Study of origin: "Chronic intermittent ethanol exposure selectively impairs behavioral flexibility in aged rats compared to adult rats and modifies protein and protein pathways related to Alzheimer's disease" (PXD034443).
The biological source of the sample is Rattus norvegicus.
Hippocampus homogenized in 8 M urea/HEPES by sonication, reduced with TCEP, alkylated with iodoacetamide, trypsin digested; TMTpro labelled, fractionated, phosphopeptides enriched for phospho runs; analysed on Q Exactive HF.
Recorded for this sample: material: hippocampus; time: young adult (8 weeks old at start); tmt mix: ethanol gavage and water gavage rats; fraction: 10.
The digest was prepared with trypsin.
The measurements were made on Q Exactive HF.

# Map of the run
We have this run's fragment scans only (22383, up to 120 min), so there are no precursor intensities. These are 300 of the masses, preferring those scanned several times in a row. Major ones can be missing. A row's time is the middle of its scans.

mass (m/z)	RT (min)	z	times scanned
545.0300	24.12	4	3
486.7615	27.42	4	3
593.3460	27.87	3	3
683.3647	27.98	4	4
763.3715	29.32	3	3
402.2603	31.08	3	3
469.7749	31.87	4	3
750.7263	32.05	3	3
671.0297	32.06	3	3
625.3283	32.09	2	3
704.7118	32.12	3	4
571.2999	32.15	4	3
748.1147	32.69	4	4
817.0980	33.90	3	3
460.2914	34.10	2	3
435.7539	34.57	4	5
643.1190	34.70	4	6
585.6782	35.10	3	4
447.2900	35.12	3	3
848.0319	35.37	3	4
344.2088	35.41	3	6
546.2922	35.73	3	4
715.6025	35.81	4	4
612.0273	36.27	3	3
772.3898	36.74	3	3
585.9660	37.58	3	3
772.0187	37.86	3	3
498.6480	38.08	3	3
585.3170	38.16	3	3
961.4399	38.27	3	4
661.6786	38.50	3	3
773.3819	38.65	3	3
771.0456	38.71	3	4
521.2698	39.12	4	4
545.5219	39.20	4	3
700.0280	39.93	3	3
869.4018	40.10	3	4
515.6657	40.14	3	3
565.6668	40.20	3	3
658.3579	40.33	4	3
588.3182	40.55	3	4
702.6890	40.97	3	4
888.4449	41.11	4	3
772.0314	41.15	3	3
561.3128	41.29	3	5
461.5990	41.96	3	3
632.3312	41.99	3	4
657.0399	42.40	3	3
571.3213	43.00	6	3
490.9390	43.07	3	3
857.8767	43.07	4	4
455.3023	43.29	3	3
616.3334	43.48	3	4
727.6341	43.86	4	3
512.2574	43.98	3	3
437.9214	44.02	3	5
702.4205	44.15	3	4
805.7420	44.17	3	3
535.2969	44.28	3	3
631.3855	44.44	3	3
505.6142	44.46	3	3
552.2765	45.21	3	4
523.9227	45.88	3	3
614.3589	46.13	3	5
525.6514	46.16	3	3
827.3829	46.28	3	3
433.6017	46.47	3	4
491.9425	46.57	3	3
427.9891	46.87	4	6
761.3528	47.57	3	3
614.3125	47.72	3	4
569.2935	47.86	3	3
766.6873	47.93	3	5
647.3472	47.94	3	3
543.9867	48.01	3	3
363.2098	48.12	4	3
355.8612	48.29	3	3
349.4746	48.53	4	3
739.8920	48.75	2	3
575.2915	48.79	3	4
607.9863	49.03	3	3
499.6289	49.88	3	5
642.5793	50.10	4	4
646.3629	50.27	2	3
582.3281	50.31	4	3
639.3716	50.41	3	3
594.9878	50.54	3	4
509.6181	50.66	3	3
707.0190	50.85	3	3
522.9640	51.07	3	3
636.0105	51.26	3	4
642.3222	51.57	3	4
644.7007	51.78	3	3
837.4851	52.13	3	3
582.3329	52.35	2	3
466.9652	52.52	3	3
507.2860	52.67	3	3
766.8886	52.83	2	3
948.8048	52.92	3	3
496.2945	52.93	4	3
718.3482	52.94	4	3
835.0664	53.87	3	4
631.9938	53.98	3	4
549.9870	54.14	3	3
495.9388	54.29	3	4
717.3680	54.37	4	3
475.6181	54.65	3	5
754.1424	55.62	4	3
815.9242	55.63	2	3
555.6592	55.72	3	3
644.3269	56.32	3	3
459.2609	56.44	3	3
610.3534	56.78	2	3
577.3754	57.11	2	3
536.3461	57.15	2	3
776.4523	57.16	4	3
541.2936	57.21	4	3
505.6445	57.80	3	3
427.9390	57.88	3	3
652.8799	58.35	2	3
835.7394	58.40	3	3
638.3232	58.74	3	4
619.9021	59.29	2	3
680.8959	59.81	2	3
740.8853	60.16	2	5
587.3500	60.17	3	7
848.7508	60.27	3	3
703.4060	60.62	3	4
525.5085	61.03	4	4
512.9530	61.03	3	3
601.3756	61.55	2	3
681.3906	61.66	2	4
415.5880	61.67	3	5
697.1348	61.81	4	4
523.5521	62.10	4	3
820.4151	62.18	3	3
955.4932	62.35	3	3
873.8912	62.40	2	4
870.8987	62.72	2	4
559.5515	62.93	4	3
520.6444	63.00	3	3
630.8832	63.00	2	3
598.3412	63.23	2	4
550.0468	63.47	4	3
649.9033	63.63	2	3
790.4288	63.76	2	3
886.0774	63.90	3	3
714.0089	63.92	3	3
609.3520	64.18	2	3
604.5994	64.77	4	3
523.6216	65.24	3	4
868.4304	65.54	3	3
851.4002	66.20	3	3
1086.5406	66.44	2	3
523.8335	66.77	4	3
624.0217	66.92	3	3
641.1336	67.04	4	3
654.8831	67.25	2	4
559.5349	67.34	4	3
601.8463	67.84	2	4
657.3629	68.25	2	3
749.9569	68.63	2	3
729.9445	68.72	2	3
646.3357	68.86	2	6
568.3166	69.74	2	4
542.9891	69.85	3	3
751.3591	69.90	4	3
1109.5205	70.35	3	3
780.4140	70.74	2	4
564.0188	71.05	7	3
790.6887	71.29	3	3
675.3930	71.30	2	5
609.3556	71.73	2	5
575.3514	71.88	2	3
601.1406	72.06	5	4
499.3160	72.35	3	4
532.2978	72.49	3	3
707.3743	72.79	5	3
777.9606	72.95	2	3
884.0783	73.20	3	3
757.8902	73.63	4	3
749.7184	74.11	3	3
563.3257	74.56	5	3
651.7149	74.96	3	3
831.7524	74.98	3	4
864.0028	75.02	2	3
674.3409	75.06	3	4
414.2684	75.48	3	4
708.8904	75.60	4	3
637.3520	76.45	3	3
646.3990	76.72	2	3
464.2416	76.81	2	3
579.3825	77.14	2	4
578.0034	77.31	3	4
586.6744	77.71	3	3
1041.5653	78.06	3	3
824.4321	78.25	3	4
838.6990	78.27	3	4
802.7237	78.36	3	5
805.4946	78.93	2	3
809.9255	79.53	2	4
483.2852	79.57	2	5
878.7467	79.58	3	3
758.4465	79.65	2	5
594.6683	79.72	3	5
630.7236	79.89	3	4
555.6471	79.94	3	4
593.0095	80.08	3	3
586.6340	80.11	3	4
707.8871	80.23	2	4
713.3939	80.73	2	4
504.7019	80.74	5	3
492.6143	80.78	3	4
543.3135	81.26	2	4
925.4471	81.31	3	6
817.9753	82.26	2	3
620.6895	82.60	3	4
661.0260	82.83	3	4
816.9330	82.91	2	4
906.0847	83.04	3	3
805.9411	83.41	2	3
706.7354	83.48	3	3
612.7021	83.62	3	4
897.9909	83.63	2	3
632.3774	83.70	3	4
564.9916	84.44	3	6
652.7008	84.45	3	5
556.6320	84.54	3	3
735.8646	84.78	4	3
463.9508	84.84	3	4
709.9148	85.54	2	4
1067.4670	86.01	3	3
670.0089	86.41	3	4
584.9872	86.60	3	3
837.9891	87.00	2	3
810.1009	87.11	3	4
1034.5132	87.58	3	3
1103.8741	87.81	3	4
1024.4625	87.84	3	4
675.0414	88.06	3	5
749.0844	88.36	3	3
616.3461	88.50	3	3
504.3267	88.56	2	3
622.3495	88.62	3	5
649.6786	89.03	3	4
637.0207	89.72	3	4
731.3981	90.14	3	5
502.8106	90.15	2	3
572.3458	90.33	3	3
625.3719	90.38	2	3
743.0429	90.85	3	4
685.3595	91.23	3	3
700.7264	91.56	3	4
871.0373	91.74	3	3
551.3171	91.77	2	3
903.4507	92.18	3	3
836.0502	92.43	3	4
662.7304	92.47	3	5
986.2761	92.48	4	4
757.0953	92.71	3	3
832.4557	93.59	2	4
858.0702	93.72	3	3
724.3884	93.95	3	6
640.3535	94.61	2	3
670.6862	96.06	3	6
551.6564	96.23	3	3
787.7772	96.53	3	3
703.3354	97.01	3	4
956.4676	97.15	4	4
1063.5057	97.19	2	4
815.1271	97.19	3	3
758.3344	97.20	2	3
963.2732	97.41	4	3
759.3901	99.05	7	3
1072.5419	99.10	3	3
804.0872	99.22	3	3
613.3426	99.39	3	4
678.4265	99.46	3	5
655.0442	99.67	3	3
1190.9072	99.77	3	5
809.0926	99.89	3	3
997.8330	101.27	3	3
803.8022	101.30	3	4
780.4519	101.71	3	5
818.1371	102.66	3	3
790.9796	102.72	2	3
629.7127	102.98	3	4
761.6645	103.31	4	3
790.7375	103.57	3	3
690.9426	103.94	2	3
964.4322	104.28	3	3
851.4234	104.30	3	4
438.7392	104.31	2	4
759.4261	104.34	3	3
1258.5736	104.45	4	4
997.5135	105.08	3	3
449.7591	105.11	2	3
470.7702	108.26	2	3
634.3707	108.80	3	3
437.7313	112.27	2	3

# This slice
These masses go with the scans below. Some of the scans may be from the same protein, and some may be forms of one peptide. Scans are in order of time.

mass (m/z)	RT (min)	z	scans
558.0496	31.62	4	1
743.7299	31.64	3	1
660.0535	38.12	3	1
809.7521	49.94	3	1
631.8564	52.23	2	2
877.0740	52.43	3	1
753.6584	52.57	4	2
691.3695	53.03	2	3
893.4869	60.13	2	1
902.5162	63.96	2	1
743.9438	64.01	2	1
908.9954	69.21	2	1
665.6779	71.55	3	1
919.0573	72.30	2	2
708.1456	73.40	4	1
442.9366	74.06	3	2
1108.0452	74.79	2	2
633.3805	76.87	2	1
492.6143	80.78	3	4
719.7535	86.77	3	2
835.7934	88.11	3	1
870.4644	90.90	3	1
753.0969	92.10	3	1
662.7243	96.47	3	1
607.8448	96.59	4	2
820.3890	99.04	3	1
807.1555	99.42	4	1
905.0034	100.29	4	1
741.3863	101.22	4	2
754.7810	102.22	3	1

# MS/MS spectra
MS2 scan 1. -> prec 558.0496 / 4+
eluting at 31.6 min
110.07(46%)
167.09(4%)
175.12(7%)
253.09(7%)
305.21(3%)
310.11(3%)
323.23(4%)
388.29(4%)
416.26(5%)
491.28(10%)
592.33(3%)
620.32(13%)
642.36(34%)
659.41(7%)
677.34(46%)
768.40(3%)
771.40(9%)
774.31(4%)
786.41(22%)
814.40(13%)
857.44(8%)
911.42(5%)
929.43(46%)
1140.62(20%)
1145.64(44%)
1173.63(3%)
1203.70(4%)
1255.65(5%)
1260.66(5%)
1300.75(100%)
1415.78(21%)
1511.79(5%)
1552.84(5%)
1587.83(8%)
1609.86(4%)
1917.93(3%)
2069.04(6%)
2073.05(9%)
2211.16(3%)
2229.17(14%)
What it could be:
* [+304.2071]-GEEGHDPK[+304.2071]EPEQLR, probability 0.99
Peak assignments:
110.07 → imm(H)
175.12 → y(1)
253.09 → int(HD)
305.21 → tag ion
310.11 → int(GHD)
416.26 → y(3)
491.28 → b(2)
592.33 → a(3)
620.32 → b(3)
642.36 → y(5)
659.41 → int(PK[+304.2071]E)
677.34 → b(4)
771.40 → y(6)
786.41 → a(5)
814.40 → b(5)
911.42 → b(6)-H2O
929.43 → b(6)
1203.70 → y(7)
1300.75 → y(8)
1415.78 → y(9)
1552.84 → y(10)
1587.83 → b(9)
1609.86 → y(11)
2229.17 → precursor

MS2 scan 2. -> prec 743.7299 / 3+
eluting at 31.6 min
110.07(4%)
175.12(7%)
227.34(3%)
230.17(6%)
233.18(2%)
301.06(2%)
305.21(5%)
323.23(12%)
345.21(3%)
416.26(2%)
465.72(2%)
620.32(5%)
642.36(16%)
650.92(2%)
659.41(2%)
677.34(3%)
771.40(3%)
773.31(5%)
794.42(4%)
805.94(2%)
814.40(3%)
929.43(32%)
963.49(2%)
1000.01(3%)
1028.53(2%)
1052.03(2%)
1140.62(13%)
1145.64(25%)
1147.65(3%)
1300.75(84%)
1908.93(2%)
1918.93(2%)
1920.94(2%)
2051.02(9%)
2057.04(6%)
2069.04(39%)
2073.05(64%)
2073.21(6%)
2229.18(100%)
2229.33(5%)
The same neutral mass as scan 1, in a different charge state and at about the same time. Shared peaks include that scan's b(4), b(5), b(6), y(1), y(3), y(5), y(6) and y(8).
What it could be:
* [+304.2071]-GEEGHDPK[+304.2071]EPEQLR, probability 0.99
Peak assignments:
110.07 → imm(H)
175.12 → y(1)
305.21 → tag ion
416.26 → y(3)
620.32 → b(3)
642.36 → y(5)
659.41 → int(PK[+304.2071]E)
677.34 → b(4)
771.40 → y(6)
794.42 → b(9)²⁺
814.40 → b(5)
929.43 → b(6)
1300.75 → y(8)
2229.18 → precursor

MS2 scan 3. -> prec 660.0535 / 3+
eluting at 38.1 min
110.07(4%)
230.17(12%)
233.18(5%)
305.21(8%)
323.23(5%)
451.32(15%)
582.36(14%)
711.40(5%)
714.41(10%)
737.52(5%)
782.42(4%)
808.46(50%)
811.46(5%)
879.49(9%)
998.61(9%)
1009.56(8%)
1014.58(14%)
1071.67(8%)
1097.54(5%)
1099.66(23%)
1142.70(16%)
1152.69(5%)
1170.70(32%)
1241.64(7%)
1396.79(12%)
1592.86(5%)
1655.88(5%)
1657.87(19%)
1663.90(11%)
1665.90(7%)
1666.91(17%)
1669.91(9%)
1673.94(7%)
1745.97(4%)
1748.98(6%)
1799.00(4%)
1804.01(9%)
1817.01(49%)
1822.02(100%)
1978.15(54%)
What it could be:
* [+304.2071]-K[+304.2071]SSSTAPEMK[+304.2071], probability 0.99
Peak assignments:
305.21 → tag ion
451.32 → y(1)
582.36 → y(2)
711.40 → y(3)
737.52 → b(1)
808.46 → y(4)
879.49 → y(5)
998.61 → b(4)
1071.67 → a(5)
1099.66 → b(5)
1142.70 → a(6)
1152.69 → b(6)-H2O
1170.70 → b(6)
1241.64 → y(9)
1396.79 → b(8)
1978.15 → precursor

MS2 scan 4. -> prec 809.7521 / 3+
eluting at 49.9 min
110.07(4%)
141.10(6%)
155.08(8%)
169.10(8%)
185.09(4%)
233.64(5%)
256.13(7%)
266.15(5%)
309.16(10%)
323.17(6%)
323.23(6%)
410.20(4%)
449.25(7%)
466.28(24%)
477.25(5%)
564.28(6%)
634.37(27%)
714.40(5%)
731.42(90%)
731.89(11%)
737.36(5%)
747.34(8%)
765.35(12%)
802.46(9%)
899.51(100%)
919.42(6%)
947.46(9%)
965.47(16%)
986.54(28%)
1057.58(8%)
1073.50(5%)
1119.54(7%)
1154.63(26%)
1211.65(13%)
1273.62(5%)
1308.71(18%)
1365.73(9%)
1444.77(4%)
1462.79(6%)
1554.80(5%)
What it could be:
* ISPSGPGGSGPAPGPGPASPAPPAPPPR, probability 0.90
Peak assignments:
141.10 → int(PA-CO)
155.08 → int(GP)
169.10 → int(PA)
185.09 → int(SP)
233.64 → y(4)²⁺
256.13 → int(PAS)
266.15 → int(PAP)
309.16 → int(PGPG)
323.17 → int(GPAP)
410.20 → int(PGPAS)
449.25 → y(4)-NH3
466.28 → y(4)
477.25 → int(PAPGPG)
634.37 → y(6)
714.40 → y(7)-NH3
731.42 → y(7)
731.89 → y(16)²⁺
802.46 → y(8)
899.51 → y(9)
947.46 → b(12)-H2O
965.47 → b(12)
986.54 → y(10)
1057.58 → y(11)
1119.54 → b(14)
1154.63 → y(12)
1211.65 → y(13)
1273.62 → b(16)
1308.71 → y(14)
1365.73 → y(15)
1444.77 → y(16)-H2O
1462.79 → y(16)

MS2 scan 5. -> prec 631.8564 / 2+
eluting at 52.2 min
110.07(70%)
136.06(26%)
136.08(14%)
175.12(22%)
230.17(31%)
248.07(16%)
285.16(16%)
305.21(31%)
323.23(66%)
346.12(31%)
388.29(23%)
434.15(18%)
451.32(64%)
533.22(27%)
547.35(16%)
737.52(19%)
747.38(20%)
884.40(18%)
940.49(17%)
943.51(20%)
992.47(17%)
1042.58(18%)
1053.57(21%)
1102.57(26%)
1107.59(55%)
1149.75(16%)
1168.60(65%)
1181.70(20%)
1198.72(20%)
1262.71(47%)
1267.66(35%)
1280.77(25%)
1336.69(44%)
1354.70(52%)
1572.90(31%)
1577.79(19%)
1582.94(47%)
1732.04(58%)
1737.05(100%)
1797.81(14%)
What it could be: not identified

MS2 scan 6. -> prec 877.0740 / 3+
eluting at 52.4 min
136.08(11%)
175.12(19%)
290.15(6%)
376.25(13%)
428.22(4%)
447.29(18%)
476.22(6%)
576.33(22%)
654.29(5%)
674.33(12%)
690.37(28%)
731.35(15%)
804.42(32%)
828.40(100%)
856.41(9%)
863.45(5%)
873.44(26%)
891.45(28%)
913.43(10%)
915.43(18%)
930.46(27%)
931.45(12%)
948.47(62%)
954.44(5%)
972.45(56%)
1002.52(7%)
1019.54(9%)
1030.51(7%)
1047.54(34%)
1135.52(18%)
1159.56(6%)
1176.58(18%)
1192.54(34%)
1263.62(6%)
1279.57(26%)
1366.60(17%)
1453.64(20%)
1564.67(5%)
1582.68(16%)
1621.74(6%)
What it could be:
* [+304.2071]-AAENNSGVESSSGYGSPGPTWDR, probability 0.99
Peak assignments:
136.08 → imm(Y)
175.12 → y(1)
290.15 → y(2)
376.25 → b(1)
447.29 → b(2)
476.22 → y(3)
576.33 → b(3)
654.29 → int(PGPTWD)
674.33 → y(5)
690.37 → b(4)
731.35 → y(6)
804.42 → b(5)
828.40 → y(7)
863.45 → a(6)
873.44 → b(6)-H2O
891.45 → b(6)
915.43 → y(8)
930.46 → b(7)-H2O
931.45 → b(7)-NH3
948.47 → b(7)
954.44 → y(9)-H2O
972.45 → y(9)
1019.54 → a(8)
1030.51 → b(8)-NH3
1047.54 → b(8)
1135.52 → y(10)
1159.56 → b(9)-NH3
1176.58 → b(9)
1192.54 → y(11)
1263.62 → b(10)
1279.57 → y(12)
1366.60 → y(13)
1453.64 → y(14)
1564.67 → y(15)-H2O
1582.68 → y(15)

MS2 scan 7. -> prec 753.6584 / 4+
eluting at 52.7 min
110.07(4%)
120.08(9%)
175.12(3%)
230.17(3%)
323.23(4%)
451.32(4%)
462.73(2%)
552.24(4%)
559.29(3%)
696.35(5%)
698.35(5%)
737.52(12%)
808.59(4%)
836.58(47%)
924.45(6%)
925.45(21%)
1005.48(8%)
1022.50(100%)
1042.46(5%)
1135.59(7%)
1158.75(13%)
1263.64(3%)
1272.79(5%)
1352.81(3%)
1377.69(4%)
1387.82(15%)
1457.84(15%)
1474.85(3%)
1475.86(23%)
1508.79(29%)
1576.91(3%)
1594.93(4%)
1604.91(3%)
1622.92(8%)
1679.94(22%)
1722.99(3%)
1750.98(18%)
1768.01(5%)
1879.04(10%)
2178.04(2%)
What it could be:
* [+304.2071]-K[+304.2071]VPPQNDSFGAQLPPMHQQQR, probability 0.99
Peak assignments:
110.07 → imm(H)
120.08 → imm(F)
175.12 → y(1)
462.73 → y(7)²⁺
552.24 → int(PPQND)
559.29 → y(4)
696.35 → y(5)
737.52 → b(1)
808.59 → a(2)
836.58 → b(2)
924.45 → y(7)
1158.75 → b(5)
1272.79 → b(6)
1387.82 → b(7)
1474.85 → b(8)

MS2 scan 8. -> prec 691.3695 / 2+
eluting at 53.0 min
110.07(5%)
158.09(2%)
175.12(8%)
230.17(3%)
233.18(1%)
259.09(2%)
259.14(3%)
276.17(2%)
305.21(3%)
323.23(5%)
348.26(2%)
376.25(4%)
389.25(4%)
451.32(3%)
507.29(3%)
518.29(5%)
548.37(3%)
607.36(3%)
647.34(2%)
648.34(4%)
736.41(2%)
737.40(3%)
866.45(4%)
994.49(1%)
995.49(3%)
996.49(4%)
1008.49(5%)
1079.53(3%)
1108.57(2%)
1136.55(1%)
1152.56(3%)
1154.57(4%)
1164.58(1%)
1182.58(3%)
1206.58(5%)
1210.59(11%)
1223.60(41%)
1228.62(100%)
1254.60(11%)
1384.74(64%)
What it could be:
* [+304.2071]-AMVEEEITR, probability 0.90
Peak assignments:
158.09 → y(1)-NH3
175.12 → y(1)
259.14 → y(2)-NH3
276.17 → y(2)
305.21 → tag ion
348.26 → a(1)
376.25 → b(1)
389.25 → y(3)
507.29 → b(2)
518.29 → y(4)
647.34 → y(5)

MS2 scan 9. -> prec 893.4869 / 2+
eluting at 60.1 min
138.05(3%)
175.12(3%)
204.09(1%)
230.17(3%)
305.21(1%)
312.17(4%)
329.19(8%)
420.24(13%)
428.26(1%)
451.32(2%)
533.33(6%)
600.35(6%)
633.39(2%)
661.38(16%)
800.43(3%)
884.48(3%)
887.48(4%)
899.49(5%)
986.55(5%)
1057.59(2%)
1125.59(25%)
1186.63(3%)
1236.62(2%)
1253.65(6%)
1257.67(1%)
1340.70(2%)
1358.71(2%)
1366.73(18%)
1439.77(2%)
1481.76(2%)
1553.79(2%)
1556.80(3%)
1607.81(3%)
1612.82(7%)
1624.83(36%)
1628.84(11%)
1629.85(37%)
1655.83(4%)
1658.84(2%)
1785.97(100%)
What it could be:
* [+304.2071]-DIQPEVAEATVPGR, probability 0.90
Peak assignments:
175.12 → y(1)
305.21 → tag ion
312.17 → y(3)-NH3
329.19 → y(3)
420.24 → b(1)
428.26 → y(4)
533.33 → b(2)
600.35 → y(6)
633.39 → a(3)
661.38 → b(3)
800.43 → y(8)
884.48 → precursor-H2O²⁺
887.48 → b(5)
899.49 → y(9)
986.55 → b(6)
1057.59 → b(7)
1125.59 → y(11)
1186.63 → b(8)
1236.62 → y(12)-NH3
1253.65 → y(12)
1257.67 → b(9)
1340.70 → b(10)-H2O
1358.71 → b(10)
1366.73 → y(13)
1439.77 → b(11)-H2O
1785.97 → precursor

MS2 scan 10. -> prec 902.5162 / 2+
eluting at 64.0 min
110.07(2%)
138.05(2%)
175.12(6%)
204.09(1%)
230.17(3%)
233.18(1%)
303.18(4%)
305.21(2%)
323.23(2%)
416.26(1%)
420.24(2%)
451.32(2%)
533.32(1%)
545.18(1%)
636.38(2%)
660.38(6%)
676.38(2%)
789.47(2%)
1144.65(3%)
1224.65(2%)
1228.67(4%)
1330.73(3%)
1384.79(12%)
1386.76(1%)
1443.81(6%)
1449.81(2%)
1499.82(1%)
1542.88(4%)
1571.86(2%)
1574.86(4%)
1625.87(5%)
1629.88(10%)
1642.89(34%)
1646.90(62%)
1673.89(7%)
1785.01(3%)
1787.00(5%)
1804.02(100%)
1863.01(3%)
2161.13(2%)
What it could be:
* [+304.2071]-DK[+304.2071]YEWLVSR, probability 0.99
Peak assignments:
175.12 → y(1)
305.21 → tag ion
420.24 → b(1)
660.38 → y(5)
1144.65 → b(4)
1330.73 → b(5)
1384.79 → y(8)
1443.81 → b(6)
1542.88 → b(7)
1804.02 → precursor

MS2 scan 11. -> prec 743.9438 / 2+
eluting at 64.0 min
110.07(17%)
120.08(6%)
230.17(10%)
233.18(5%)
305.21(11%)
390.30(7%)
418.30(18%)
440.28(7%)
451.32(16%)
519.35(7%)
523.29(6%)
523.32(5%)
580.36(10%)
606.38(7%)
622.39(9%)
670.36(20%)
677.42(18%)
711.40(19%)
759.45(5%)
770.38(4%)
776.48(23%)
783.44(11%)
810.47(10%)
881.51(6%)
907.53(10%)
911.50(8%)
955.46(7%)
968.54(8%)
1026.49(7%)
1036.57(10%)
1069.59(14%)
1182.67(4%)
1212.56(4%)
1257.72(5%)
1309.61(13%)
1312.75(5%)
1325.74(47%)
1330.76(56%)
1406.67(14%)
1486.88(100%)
What it could be:
* [+304.2071]-LTSAVMEK[+304.2071], probability 0.99
Peak assignments:
305.21 → tag ion
390.30 → a(1)
418.30 → b(1)
451.32 → y(1)
519.35 → b(2)
580.36 → y(2)
606.38 → b(3)
677.42 → b(4)
711.40 → y(3)
776.48 → b(5)
810.47 → y(4)
881.51 → y(5)
907.53 → b(6)
968.54 → y(6)
1036.57 → b(7)
1069.59 → y(7)
1486.88 → precursor

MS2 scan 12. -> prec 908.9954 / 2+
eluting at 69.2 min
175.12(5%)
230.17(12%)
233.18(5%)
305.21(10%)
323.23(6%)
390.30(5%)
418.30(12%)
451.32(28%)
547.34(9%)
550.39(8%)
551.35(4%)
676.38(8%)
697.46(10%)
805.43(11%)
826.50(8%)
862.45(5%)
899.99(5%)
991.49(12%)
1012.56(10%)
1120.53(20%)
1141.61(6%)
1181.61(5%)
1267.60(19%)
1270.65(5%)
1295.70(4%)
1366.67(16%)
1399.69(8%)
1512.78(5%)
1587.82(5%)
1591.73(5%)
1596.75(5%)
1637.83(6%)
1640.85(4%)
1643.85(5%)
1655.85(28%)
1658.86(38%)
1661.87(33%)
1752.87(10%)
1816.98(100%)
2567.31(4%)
What it could be:
* [+304.2071]-LEEEGEEFVK[+304.2071], probability 0.99
Peak assignments:
305.21 → tag ion
390.30 → a(1)
418.30 → b(1)
451.32 → y(1)
547.34 → b(2)
550.39 → y(2)
676.38 → b(3)
697.46 → y(3)
805.43 → b(4)
826.50 → y(4)
862.45 → b(5)
899.99 → precursor-H2O²⁺
991.49 → b(6)
1012.56 → y(6)
1120.53 → b(7)
1141.61 → y(7)
1267.60 → b(8)
1270.65 → y(8)
1366.67 → b(9)
1399.69 → y(9)
1816.98 → precursor

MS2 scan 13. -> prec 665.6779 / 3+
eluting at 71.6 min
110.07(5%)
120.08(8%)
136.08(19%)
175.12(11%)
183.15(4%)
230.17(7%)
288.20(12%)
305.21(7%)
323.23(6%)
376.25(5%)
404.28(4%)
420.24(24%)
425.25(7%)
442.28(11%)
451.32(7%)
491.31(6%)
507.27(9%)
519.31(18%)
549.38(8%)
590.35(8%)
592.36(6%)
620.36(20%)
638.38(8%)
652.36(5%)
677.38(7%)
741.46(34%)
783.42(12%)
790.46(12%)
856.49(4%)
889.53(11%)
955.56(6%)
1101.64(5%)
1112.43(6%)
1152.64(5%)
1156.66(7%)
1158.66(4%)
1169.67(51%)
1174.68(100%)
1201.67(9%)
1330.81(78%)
What it could be:
* [+304.2071]-EFAFLC[+57.0215]NLQQHQR, probability 0.55
* [+304.2071]-VESGGRYRPAGC[+57.0215]EPR, probability 0.10
Peak assignments, assuming the first:
110.07 → imm(H)
120.08 → imm(F)
175.12 → y(1)
305.21 → tag ion
652.36 → b(3)

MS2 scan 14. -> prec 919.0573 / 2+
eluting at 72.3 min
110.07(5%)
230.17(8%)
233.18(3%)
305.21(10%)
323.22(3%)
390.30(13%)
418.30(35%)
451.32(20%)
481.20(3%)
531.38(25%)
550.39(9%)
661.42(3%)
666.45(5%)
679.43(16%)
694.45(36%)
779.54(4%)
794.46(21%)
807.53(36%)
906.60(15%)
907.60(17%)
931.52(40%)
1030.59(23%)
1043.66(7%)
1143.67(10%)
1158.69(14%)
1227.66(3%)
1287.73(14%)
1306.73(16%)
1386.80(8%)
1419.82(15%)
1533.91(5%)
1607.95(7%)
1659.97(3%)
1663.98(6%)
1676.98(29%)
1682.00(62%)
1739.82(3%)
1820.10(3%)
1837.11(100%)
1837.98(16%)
What it could be:
* [+304.2071]-IIYIVHDEVK[+304.2071], probability 0.99
Peak assignments:
110.07 → imm(H)
305.21 → tag ion
390.30 → a(1)
418.30 → b(1)
451.32 → y(1)
481.20 → int(VHDE)
531.38 → b(2)
550.39 → y(2)
661.42 → y(3)-H2O
666.45 → a(3)
679.43 → y(3)
694.45 → b(3)
779.54 → a(4)
794.46 → y(4)
807.53 → b(4)
906.60 → b(5)
907.60 → b(5) isotope
931.52 → y(5)
1030.59 → y(6)
1043.66 → b(6)
1143.67 → y(7)
1158.69 → b(7)
1287.73 → b(8)
1306.73 → y(8)
1386.80 → b(9)
1419.82 → y(9)
1837.11 → precursor

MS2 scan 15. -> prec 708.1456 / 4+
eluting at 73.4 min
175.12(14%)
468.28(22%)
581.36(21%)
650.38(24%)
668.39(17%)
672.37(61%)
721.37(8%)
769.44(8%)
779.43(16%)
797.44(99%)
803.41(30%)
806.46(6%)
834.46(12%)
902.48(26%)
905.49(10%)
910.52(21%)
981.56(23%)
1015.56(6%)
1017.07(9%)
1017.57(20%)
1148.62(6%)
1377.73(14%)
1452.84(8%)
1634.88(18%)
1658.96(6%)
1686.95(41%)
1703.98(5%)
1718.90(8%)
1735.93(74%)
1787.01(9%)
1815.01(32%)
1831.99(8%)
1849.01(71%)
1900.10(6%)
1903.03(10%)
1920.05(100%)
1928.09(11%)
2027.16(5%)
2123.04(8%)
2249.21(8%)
What it could be:
* [+304.2071]-YISEIAITTRPHQIVMPSAIER, probability 0.99
Peak assignments:
175.12 → y(1)
468.28 → b(1)
581.36 → b(2)
650.38 → b(3)-H2O
668.39 → b(3)
672.37 → y(6)
769.44 → a(4)
779.43 → b(4)-H2O
797.44 → b(4)
803.41 → y(7)
902.48 → y(8)
910.52 → b(5)
981.56 → b(6)
1015.56 → y(9)
1017.07 → y(18)²⁺
1017.57 → y(18)²⁺ isotope
1377.73 → y(12)
1452.84 → b(10)
1634.88 → y(14)
1658.96 → a(12)
1686.95 → b(12)
1718.90 → y(15)-NH3
1735.93 → y(15)
1787.01 → a(13)
1815.01 → b(13)
1831.99 → y(16)-NH3
1849.01 → y(16)
1900.10 → a(14)
1903.03 → y(17)-NH3
1920.05 → y(17)
1928.09 → b(14)
2027.16 → b(15)
2249.21 → y(20)

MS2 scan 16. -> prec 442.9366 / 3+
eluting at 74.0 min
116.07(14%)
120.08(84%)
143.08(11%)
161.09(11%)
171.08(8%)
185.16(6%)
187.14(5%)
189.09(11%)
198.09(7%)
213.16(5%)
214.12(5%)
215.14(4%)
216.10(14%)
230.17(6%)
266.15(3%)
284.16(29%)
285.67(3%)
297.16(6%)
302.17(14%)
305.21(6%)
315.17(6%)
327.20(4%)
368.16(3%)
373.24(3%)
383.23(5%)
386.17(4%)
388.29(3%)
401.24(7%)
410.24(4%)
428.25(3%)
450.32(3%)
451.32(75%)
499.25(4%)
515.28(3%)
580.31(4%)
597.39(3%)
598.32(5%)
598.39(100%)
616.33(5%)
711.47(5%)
What it could be:
* STLVNTLFK[+304.2071], probability 0.99
Peak assignments:
120.08 → imm(F)
161.09 → a(2)
171.08 → b(2)-H2O
185.16 → int(LV-CO)
187.14 → int(TL-CO)
189.09 → b(2)
198.09 → int(NT-H2O)
213.16 → int(LV)
214.12 → int(VN)
215.14 → int(TL)
216.10 → int(NT)
284.16 → b(3)-H2O
297.16 → int(VNT-H2O)
302.17 → b(3)
305.21 → tag ion
315.17 → int(VNT)
327.20 → int(LVN)
373.24 → a(4)
383.23 → b(4)-H2O
401.24 → b(4)
428.25 → int(TLVN)
451.32 → y(1)
515.28 → b(5)
598.32 → b(6)-H2O
598.39 → y(2)
616.33 → b(6)
711.47 → y(3)

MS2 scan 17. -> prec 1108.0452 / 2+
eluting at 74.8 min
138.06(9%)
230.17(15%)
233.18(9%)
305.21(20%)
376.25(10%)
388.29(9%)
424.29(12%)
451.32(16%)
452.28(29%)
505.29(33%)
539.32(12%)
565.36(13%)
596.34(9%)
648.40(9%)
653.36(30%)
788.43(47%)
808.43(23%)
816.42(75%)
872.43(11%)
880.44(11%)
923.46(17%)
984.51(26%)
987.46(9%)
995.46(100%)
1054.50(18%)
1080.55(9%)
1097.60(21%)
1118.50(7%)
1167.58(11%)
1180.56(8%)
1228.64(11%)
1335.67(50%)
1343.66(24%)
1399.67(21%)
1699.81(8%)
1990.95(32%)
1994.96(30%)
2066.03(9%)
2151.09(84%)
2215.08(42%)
What it could be:
* [+304.2071]-FSGGYPALMDC[+57.0215]M[+15.9949]NK[+304.2071], probability 0.99
Peak assignments:
305.21 → tag ion
424.29 → a(1)
451.32 → y(1)
452.28 → b(1)
539.32 → b(2)
565.36 → y(2)
596.34 → b(3)
648.40 → y(3)-CH4SO
653.36 → b(4)
788.43 → a(5)
808.43 → y(4)-CH4SO
816.42 → b(5)
872.43 → y(4)
923.46 → y(5)-CH4SO
984.51 → b(7)
987.46 → y(5)
1054.50 → y(6)-CH4SO
1097.60 → b(8)
1118.50 → y(6)
1167.58 → y(7)-CH4SO
1228.64 → b(9)
1335.67 → y(9)-CH4SO
1343.66 → b(10)
1399.67 → y(9)
1699.81 → y(13)-CH4SO
2215.08 → precursor

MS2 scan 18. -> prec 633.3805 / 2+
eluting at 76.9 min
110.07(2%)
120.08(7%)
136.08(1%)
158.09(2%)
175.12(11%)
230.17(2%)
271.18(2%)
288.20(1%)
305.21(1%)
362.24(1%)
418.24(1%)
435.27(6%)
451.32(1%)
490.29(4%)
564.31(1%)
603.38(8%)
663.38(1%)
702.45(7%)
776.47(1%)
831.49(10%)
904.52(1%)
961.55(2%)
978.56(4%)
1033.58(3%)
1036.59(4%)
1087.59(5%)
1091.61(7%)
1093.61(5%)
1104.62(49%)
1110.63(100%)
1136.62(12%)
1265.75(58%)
What it could be:
* [+304.2071]-GQLVEFLR, probability 0.99
Peak assignments:
120.08 → imm(F)
158.09 → y(1)-NH3
175.12 → y(1)
271.18 → y(2)-NH3
288.20 → y(2)
305.21 → tag ion
362.24 → b(1)
418.24 → y(3)-NH3
435.27 → y(3)
490.29 → b(2)
564.31 → y(4)
603.38 → b(3)
663.38 → y(5)
702.45 → b(4)
776.47 → y(6)
831.49 → b(5)
904.52 → y(7)
978.56 → b(6)
1265.75 → precursor

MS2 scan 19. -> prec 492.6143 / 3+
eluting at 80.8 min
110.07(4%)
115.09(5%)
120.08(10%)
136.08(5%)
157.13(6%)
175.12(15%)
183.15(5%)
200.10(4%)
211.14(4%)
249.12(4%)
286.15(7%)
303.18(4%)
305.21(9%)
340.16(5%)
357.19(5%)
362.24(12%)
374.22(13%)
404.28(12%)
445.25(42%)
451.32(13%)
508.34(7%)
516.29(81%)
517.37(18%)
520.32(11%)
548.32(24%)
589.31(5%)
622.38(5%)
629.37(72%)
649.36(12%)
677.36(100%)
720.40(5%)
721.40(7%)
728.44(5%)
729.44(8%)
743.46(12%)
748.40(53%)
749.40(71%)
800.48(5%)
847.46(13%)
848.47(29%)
What it could be:
* [+304.2071]-GWEAVLAAAQR, probability 0.99
Peak assignments:
175.12 → y(1)
200.10 → int(AQ)
286.15 → y(2)-NH3
303.18 → y(2)
305.21 → tag ion
357.19 → y(3)-NH3
362.24 → b(1)
374.22 → y(3)
445.25 → y(4)
516.29 → y(5)
520.32 → a(2)
548.32 → b(2)
629.37 → y(6)
649.36 → a(3)
677.36 → b(3)
720.40 → a(4)
728.44 → y(7)
748.40 → b(4)
847.46 → b(5)

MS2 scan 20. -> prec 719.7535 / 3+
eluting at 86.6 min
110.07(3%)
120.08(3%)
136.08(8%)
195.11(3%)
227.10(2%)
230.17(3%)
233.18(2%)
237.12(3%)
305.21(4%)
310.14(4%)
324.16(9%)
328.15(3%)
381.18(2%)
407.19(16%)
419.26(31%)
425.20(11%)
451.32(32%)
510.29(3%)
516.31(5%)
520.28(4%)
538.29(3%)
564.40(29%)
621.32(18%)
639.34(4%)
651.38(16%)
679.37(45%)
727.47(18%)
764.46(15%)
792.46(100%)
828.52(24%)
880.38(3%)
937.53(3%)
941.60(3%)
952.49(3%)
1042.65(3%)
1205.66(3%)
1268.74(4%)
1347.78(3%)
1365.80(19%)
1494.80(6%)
What it could be:
* [+304.2071]-NPYLPPETITYLK[+304.2071], probability 0.99
Peak assignments:
136.08 → imm(Y)
195.11 → int(PP)
227.10 → int(PE)
305.21 → tag ion
310.14 → int(PET-H2O)
324.16 → int(PPE)
328.15 → int(PET)
419.26 → b(1)
425.20 → int(PPET)
451.32 → y(1)
516.31 → b(2)
538.29 → int(PPETI)
564.40 → y(2)
639.34 → int(PPETIT)
651.38 → a(3)
679.37 → b(3)
727.47 → y(3)
764.46 → a(4)
792.46 → b(4)
828.52 → y(4)
941.60 → y(5)
1042.65 → y(6)
1268.74 → y(8)
1347.78 → y(9)-H2O
1365.80 → y(9)

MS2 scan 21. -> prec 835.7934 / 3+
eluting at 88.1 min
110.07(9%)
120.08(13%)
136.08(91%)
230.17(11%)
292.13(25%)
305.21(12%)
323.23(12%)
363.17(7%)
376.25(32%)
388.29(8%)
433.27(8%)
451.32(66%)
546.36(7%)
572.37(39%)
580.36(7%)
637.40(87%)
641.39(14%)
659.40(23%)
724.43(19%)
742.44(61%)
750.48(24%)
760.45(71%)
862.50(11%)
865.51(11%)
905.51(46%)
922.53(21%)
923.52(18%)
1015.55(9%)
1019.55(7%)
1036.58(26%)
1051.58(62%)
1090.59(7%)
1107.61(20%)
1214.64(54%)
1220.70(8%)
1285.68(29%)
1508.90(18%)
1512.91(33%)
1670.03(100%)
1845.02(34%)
What it could be:
* [+304.2071]-APVSTYQYALANGDIWK[+304.2071], probability 0.99
Peak assignments:
136.08 → imm(Y)
292.13 → int(YQ)
305.21 → tag ion
363.17 → int(QYA)
376.25 → b(1)
451.32 → y(1)
572.37 → b(3)
637.40 → y(2)
641.39 → b(4)-H2O
659.40 → b(4)
742.44 → b(5)-H2O
750.48 → y(3)
760.45 → b(5)
865.51 → y(4)
905.51 → b(6)-H2O
922.53 → y(5)
923.52 → b(6)
1019.55 → y(6)-NH3
1036.58 → y(6)
1051.58 → b(7)
1090.59 → y(7)-NH3
1107.61 → y(7)
1214.64 → b(8)
1220.70 → y(8)
1285.68 → b(9)

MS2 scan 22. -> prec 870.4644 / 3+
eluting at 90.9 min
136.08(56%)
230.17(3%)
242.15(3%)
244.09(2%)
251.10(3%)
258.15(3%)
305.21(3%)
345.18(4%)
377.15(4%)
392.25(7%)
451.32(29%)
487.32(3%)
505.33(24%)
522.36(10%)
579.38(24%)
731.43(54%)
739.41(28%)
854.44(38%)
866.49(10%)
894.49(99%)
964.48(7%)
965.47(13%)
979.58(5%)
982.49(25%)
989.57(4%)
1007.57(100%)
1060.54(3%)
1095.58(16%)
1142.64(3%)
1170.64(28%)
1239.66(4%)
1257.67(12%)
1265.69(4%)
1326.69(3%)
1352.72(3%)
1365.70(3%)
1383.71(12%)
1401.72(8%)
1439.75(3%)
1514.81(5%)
What it could be:
* [+304.2071]-SLPEYLYSSGLLQDC[+57.0215]GAK[+304.2071], probability 0.99
Peak assignments:
136.08 → imm(Y)
242.15 → int(LQ)
244.09 → int(QD)
251.10 → int(YS)
258.15 → int(SGL)
305.21 → tag ion
345.18 → int(SSGL)
392.25 → b(1)
451.32 → y(1)
487.32 → b(2)-H2O
505.33 → b(2)
522.36 → y(2)
579.38 → y(3)
731.43 → b(4)
739.41 → y(4)
854.44 → y(5)
866.49 → a(5)
894.49 → b(5)
964.48 → y(6)-H2O
965.47 → y(6)-NH3
979.58 → a(6)
982.49 → y(6)
989.57 → b(6)-H2O
1007.57 → b(6)
1095.58 → y(7)
1142.64 → a(7)
1170.64 → b(7)
1239.66 → b(8)-H2O
1257.67 → b(8)
1265.69 → y(9)
1326.69 → b(9)-H2O
1352.72 → y(10)
1383.71 → b(10)-H2O
1401.72 → b(10)
1439.75 → y(11)
1514.81 → b(11)

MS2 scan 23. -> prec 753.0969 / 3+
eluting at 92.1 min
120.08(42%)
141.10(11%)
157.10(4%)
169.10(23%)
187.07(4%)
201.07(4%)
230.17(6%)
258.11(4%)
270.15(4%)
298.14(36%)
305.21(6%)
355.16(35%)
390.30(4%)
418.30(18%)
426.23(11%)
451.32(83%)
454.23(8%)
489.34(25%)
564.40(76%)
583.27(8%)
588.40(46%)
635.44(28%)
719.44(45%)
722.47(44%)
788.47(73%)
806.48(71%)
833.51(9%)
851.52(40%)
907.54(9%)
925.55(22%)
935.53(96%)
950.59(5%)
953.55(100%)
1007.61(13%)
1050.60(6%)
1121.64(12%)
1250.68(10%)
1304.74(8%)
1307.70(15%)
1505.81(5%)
What it could be:
* [+304.2071]-IAVMSFPAEGVESAIK[+304.2071], probability 0.99
Peak assignments:
120.08 → imm(F)
141.10 → int(PA-CO)
157.10 → int(GV)
169.10 → int(PA)
187.07 → int(EG)
258.11 → int(AEG)
298.14 → int(PAE)
305.21 → tag ion
355.16 → int(PAEG)
390.30 → a(1)
418.30 → b(1)
451.32 → y(1)
454.23 → int(PAEGV)
489.34 → b(2)
564.40 → y(2)
583.27 → int(PAEGVE)
588.40 → b(3)
635.44 → y(3)
719.44 → b(4)
722.47 → y(4)
788.47 → b(5)-H2O
806.48 → b(5)
833.51 → y(5)-H2O
851.52 → y(5)
925.55 → a(6)
935.53 → b(6)-H2O
950.59 → y(6)
953.55 → b(6)
1007.61 → y(7)
1050.60 → b(7)
1121.64 → b(8)
1250.68 → b(9)
1304.74 → y(10)
1307.70 → b(10)

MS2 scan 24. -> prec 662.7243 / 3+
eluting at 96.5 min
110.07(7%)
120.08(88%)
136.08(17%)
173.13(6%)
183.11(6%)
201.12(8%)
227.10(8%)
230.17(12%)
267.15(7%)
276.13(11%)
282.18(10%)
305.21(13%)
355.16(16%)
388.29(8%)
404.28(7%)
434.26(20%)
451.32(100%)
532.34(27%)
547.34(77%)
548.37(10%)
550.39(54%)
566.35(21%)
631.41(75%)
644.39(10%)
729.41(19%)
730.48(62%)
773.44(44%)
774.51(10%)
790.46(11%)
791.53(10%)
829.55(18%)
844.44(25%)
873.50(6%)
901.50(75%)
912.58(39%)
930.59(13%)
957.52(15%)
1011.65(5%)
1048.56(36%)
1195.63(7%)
What it could be:
* [+304.2071]-ELPEQFFQLVK[+304.2071], probability 0.99
Peak assignments:
120.08 → imm(F)
227.10 → int(PE)
276.13 → int(QF)
305.21 → tag ion
355.16 → int(PEQ)
434.26 → b(1)
451.32 → y(1)
547.34 → b(2)
550.39 → y(2)
644.39 → b(3)
773.44 → b(4)
774.51 → y(4)-NH3
791.53 → y(4)
873.50 → a(5)
901.50 → b(5)
1048.56 → b(6)
1195.63 → b(7)
Further peaks fit a co-eluting peptide: [+304.2071]-VQVVVTVLDYDK[+304.2071]/3 at m/z 662.73, with b(2) 532.34, y(2) 566.35, b(3) 631.41, y(3) 729.41, b(4) 730.48, b(5) 829.55, y(4) 844.44, b(6) 930.59, y(5) 957.52

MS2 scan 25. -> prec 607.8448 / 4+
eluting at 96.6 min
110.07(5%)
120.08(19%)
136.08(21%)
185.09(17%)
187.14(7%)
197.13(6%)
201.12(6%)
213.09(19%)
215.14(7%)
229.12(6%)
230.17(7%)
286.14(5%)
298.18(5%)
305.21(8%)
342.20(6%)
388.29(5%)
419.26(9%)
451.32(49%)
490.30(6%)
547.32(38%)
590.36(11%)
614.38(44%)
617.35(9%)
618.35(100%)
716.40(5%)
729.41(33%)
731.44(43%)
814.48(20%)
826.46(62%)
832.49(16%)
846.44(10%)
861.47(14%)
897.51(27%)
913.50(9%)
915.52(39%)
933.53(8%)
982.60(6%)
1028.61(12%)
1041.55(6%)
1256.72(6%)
What it could be:
* [+304.2071]-NAGALTTLLDLGASPDYK[+304.2071], probability 0.99
Peak assignments:
136.08 → imm(Y)
185.09 → int(SP)
187.14 → int(LT-CO)
197.13 → int(LT-H2O)
201.12 → int(LD-CO)
213.09 → int(PD)
215.14 → int(LT)
229.12 → int(LD)
286.14 → int(DLG)
305.21 → tag ion
342.20 → int(LLD)
419.26 → b(1)
451.32 → y(1)
490.30 → b(2)
547.32 → b(3)
590.36 → a(4)
614.38 → y(2)
618.35 → b(4)
729.41 → y(3)
731.44 → b(5)
814.48 → b(6)-H2O
826.46 → y(4)
832.49 → b(6)
913.50 → y(5)
915.52 → b(7)-H2O
933.53 → b(7)
1028.61 → b(8)-H2O
1041.55 → y(7)
1256.72 → b(10)-H2O

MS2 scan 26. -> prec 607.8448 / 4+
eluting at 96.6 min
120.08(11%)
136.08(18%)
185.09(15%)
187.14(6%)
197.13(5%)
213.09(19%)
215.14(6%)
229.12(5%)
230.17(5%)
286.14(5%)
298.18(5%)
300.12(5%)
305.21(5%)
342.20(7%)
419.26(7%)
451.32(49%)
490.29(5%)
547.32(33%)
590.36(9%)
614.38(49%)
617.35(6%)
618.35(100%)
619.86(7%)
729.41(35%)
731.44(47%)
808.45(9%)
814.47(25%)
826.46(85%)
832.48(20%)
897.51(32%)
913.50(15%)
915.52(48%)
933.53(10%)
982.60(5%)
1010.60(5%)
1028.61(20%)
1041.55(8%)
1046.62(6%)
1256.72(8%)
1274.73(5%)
The same precursor as scan 25 and at about the same time. Recurring here: that scan's b(6), b(7), y(1), y(2), y(3), y(4), y(5) and y(7).
What it could be:
* [+304.2071]-NAGALTTLLDLGASPDYK[+304.2071], probability 0.99
Peak assignments:
136.08 → imm(Y)
185.09 → int(SP)
187.14 → int(LT-CO)
197.13 → int(LT-H2O)
213.09 → int(PD)
215.14 → int(LT)
229.12 → int(LD)
286.14 → int(DLG)
300.12 → int(SPD)
305.21 → tag ion
342.20 → int(LLD)
419.26 → b(1)
451.32 → y(1)
490.29 → b(2)
547.32 → b(3)
590.36 → a(4)
614.38 → y(2)
618.35 → b(4)
729.41 → y(3)
731.44 → b(5)
808.45 → y(4)-H2O
814.47 → b(6)-H2O
826.46 → y(4)
832.48 → b(6)
913.50 → y(5)
915.52 → b(7)-H2O
933.53 → b(7)
1028.61 → b(8)-H2O
1041.55 → y(7)
1046.62 → b(8)
1256.72 → b(10)-H2O
1274.73 → b(10)

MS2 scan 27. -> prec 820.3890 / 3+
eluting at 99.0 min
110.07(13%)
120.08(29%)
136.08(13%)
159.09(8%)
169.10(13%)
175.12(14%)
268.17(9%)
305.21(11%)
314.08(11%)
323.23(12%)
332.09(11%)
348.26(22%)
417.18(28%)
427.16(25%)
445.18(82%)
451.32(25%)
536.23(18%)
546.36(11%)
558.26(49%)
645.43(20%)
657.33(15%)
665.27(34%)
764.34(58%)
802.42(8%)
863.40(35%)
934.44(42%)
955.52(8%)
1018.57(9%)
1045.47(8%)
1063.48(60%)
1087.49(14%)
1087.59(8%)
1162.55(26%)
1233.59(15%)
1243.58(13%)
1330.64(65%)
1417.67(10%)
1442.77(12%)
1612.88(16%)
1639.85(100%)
What it could be: unknown

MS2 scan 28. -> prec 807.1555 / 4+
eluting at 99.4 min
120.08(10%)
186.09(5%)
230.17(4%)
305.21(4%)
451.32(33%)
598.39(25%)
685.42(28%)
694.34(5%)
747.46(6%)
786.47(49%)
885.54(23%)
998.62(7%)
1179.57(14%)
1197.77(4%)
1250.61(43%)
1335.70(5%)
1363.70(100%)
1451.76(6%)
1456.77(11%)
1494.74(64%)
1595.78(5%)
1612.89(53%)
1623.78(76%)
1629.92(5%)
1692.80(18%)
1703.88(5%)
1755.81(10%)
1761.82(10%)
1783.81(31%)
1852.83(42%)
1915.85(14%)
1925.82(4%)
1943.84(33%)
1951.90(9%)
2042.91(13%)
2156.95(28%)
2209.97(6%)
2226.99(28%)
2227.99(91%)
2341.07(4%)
What it could be:
* [+304.2071]-REC[+57.0215]NSVEALMEC[+57.0215]C[+57.0215]VNALVTSFK[+304.2071], probability 0.99
Peak assignments:
120.08 → imm(F)
186.09 → int(NA)
305.21 → tag ion
451.32 → y(1)
598.39 → y(2)
685.42 → y(3)
786.47 → y(4)
885.54 → y(5)
998.62 → y(6)
1179.57 → b(7)
1250.61 → b(8)
1335.70 → a(9)
1363.70 → b(9)
1494.74 → b(10)
1595.78 → a(11)
1623.78 → b(11)
1755.81 → a(12)
1783.81 → b(12)
1915.85 → a(13)
1925.82 → b(13)-H2O
1943.84 → b(13)
2042.91 → b(14)
2156.95 → b(15)
2209.97 → b(16)-H2O
2227.99 → b(16)
2341.07 → b(17)

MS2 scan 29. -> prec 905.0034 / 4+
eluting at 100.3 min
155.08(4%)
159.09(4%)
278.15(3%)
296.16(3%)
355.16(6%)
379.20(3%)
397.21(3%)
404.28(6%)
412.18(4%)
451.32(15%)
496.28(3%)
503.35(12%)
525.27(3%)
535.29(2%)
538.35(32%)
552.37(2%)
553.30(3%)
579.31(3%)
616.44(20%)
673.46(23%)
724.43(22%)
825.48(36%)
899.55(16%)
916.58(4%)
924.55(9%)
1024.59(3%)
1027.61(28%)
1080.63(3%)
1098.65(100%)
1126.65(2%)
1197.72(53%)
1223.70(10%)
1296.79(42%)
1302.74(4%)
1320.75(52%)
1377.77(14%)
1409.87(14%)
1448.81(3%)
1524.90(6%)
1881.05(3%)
What it could be:
* [+304.2071]-VVLGPEQAVVLDC[+57.0215]TLGAAAAGPPTTVTWSK[+304.2071], probability 0.99
Peak assignments:
155.08 → int(GP)
159.09 → imm(W)
355.16 → int(PEQ)
397.21 → int(LGPE)
404.28 → b(1)
412.18 → int(GPEQ)
451.32 → y(1)
496.28 → int(PPTTV)
503.35 → b(2)
525.27 → int(PEQAV)
538.35 → y(2)
616.44 → b(3)
673.46 → b(4)
724.43 → y(3)
825.48 → y(4)
899.55 → b(6)
924.55 → y(5)
1027.61 → b(7)
1080.63 → b(8)-H2O
1098.65 → b(8)
1126.65 → y(7)
1197.72 → b(9)
1223.70 → y(8)
1296.79 → b(10)
1302.74 → y(9)-H2O
1320.75 → y(9)
1377.77 → y(10)
1409.87 → b(11)
1448.81 → y(11)
1524.90 → b(12)
1881.05 → b(15)-H2O

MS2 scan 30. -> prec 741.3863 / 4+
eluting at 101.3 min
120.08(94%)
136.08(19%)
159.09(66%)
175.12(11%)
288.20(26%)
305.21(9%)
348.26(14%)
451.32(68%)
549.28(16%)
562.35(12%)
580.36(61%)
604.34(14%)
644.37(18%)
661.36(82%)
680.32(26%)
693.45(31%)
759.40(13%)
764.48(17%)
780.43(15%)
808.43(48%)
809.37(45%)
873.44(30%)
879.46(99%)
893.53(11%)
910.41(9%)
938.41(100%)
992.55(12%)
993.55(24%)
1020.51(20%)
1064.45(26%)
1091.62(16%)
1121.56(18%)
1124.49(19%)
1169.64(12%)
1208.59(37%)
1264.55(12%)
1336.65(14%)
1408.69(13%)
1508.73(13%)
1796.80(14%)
What it could be:
* [+304.2071]-NGQGFALVYSITAQSTFNDLQDLR, probability 0.99
Peak assignments:
120.08 → imm(F)
136.08 → imm(Y)
175.12 → y(1)
288.20 → y(2)
305.21 → tag ion
604.34 → b(3)
644.37 → y(5)
661.36 → b(4)
759.40 → y(6)
780.43 → a(5)
808.43 → b(5)
873.44 → y(7)
879.46 → b(6)
992.55 → b(7)
1020.51 → y(8)
1091.62 → b(8)
1121.56 → y(9)
1208.59 → y(10)
1336.65 → y(11)
1508.73 → y(13)

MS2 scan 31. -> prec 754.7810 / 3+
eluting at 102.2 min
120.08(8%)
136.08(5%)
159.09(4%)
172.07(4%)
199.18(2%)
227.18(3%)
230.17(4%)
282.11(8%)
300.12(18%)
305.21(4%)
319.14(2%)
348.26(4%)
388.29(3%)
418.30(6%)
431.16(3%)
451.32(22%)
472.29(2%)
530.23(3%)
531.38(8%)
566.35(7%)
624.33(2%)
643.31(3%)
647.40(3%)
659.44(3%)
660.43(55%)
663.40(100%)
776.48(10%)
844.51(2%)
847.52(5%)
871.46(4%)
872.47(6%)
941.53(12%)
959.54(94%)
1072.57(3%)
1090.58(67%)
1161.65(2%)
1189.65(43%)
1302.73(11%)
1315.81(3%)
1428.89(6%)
What it could be:
* [+304.2071]-LLEPSDMVLLAIPDK[+304.2071], probability 0.99
Peak assignments:
199.18 → int(LL-CO)
227.18 → int(LL)
282.11 → int(PSD-H2O)
300.12 → int(PSD)
305.21 → tag ion
418.30 → b(1)
431.16 → int(PSDM)
451.32 → y(1)
472.29 → y(6)-NH3²⁺
530.23 → int(PSDMV)
531.38 → b(2)
566.35 → y(2)
643.31 → int(PSDMVL)
660.43 → b(3)
663.40 → y(3)
776.48 → y(4)
844.51 → b(5)
847.52 → y(5)
941.53 → b(6)-H2O
959.54 → b(6)
1072.57 → b(7)-H2O
1090.58 → b(7)
1161.65 → a(8)
1189.65 → b(8)
1302.73 → b(9)

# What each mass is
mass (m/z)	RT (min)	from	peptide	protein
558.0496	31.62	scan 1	[+304.2071]-GEEGHDPK[+304.2071]EPEQLR	Hnrnpa3
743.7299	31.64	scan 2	[+304.2071]-GEEGHDPK[+304.2071]EPEQLR	Hnrnpa3
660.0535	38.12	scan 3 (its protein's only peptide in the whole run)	[+304.2071]-K[+304.2071]SSSTAPEMK[+304.2071]	Tcf20 (rests on one peptide)
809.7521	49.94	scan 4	ISPSGPGGSGPAPGPGPASPAPPAPPPR	Shank3
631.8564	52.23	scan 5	no label	-
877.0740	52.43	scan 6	[+304.2071]-AAENNSGVESSSGYGSPGPTWDR	Dhx9
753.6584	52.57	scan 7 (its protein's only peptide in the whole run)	[+304.2071]-K[+304.2071]VPPQNDSFGAQLPPMHQQQR	Fubp1 (rests on one peptide)
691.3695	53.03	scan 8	[+304.2071]-AMVEEEITR	Gak
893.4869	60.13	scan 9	[+304.2071]-DIQPEVAEATVPGR	-
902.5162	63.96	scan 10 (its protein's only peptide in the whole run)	[+304.2071]-DK[+304.2071]YEWLVSR	Arhgap35 (rests on one peptide)
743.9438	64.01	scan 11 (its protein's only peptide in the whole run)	[+304.2071]-LTSAVMEK[+304.2071]	Cdc16 (rests on one peptide)
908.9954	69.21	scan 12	[+304.2071]-LEEEGEEFVK[+304.2071]	Scp2
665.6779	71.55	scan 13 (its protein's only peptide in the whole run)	[+304.2071]-EFAFLC[+57.0215]NLQQHQR (uncertain)	Prdm2, if the peptide is right (rests on one peptide)
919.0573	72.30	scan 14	[+304.2071]-IIYIVHDEVK[+304.2071]	Psma3
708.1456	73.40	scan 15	[+304.2071]-YISEIAITTRPHQIVMPSAIER	Usp9x
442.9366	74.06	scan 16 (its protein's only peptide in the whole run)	STLVNTLFK[+304.2071]	Septin3 (rests on one peptide)
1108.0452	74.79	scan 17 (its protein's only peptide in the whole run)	[+304.2071]-FSGGYPALMDC[+57.0215]M[+15.9949]NK[+304.2071]	Nipsnap1 (rests on one peptide)
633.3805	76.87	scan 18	[+304.2071]-GQLVEFLR	Gak
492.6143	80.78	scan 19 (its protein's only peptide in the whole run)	[+304.2071]-GWEAVLAAAQR	Retreg2 (rests on one peptide)
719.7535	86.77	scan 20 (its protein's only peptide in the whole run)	[+304.2071]-NPYLPPETITYLK[+304.2071]	Apod (rests on one peptide)
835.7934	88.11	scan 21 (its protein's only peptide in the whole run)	[+304.2071]-APVSTYQYALANGDIWK[+304.2071]	Ppp1r16b (rests on one peptide)
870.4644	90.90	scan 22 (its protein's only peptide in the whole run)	[+304.2071]-SLPEYLYSSGLLQDC[+57.0215]GAK[+304.2071]	Mblac2 (rests on one peptide)
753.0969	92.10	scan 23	[+304.2071]-IAVMSFPAEGVESAIK[+304.2071]	Gak
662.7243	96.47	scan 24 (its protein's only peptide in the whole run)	[+304.2071]-ELPEQFFQLVK[+304.2071]	Lrrc1 (rests on one peptide)
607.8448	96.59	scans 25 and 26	[+304.2071]-NAGALTTLLDLGASPDYK[+304.2071]	Shank3
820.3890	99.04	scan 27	no label	-
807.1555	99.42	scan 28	[+304.2071]-REC[+57.0215]NSVEALMEC[+57.0215]C[+57.0215]VNALVTSFK[+304.2071]	Cul5
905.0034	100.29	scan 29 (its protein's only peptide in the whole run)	[+304.2071]-VVLGPEQAVVLDC[+57.0215]TLGAAAAGPPTTVTWSK[+304.2071]	Igdcc4 (rests on one peptide)
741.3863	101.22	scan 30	[+304.2071]-NGQGFALVYSITAQSTFNDLQDLR	Rap1a (or a close relative)
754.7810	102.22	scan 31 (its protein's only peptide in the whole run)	[+304.2071]-LLEPSDMVLLAIPDK[+304.2071]	Ehbp1 (rests on one peptide)

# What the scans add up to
- Scans 4, 25 and 26: 2 peptides of SH3 and multiple ankyrin repeat domains protein 3 (Shank3, Q9JLU4). These scans cover residues 195-212 and 433-460 of its 1740 residues.
- Scans 8, 18 and 23: 3 peptides of Cyclin-G-associated kinase (Gak, P97874). These scans cover residues 128-135, 212-220 and 415-430 of its 1305 residues.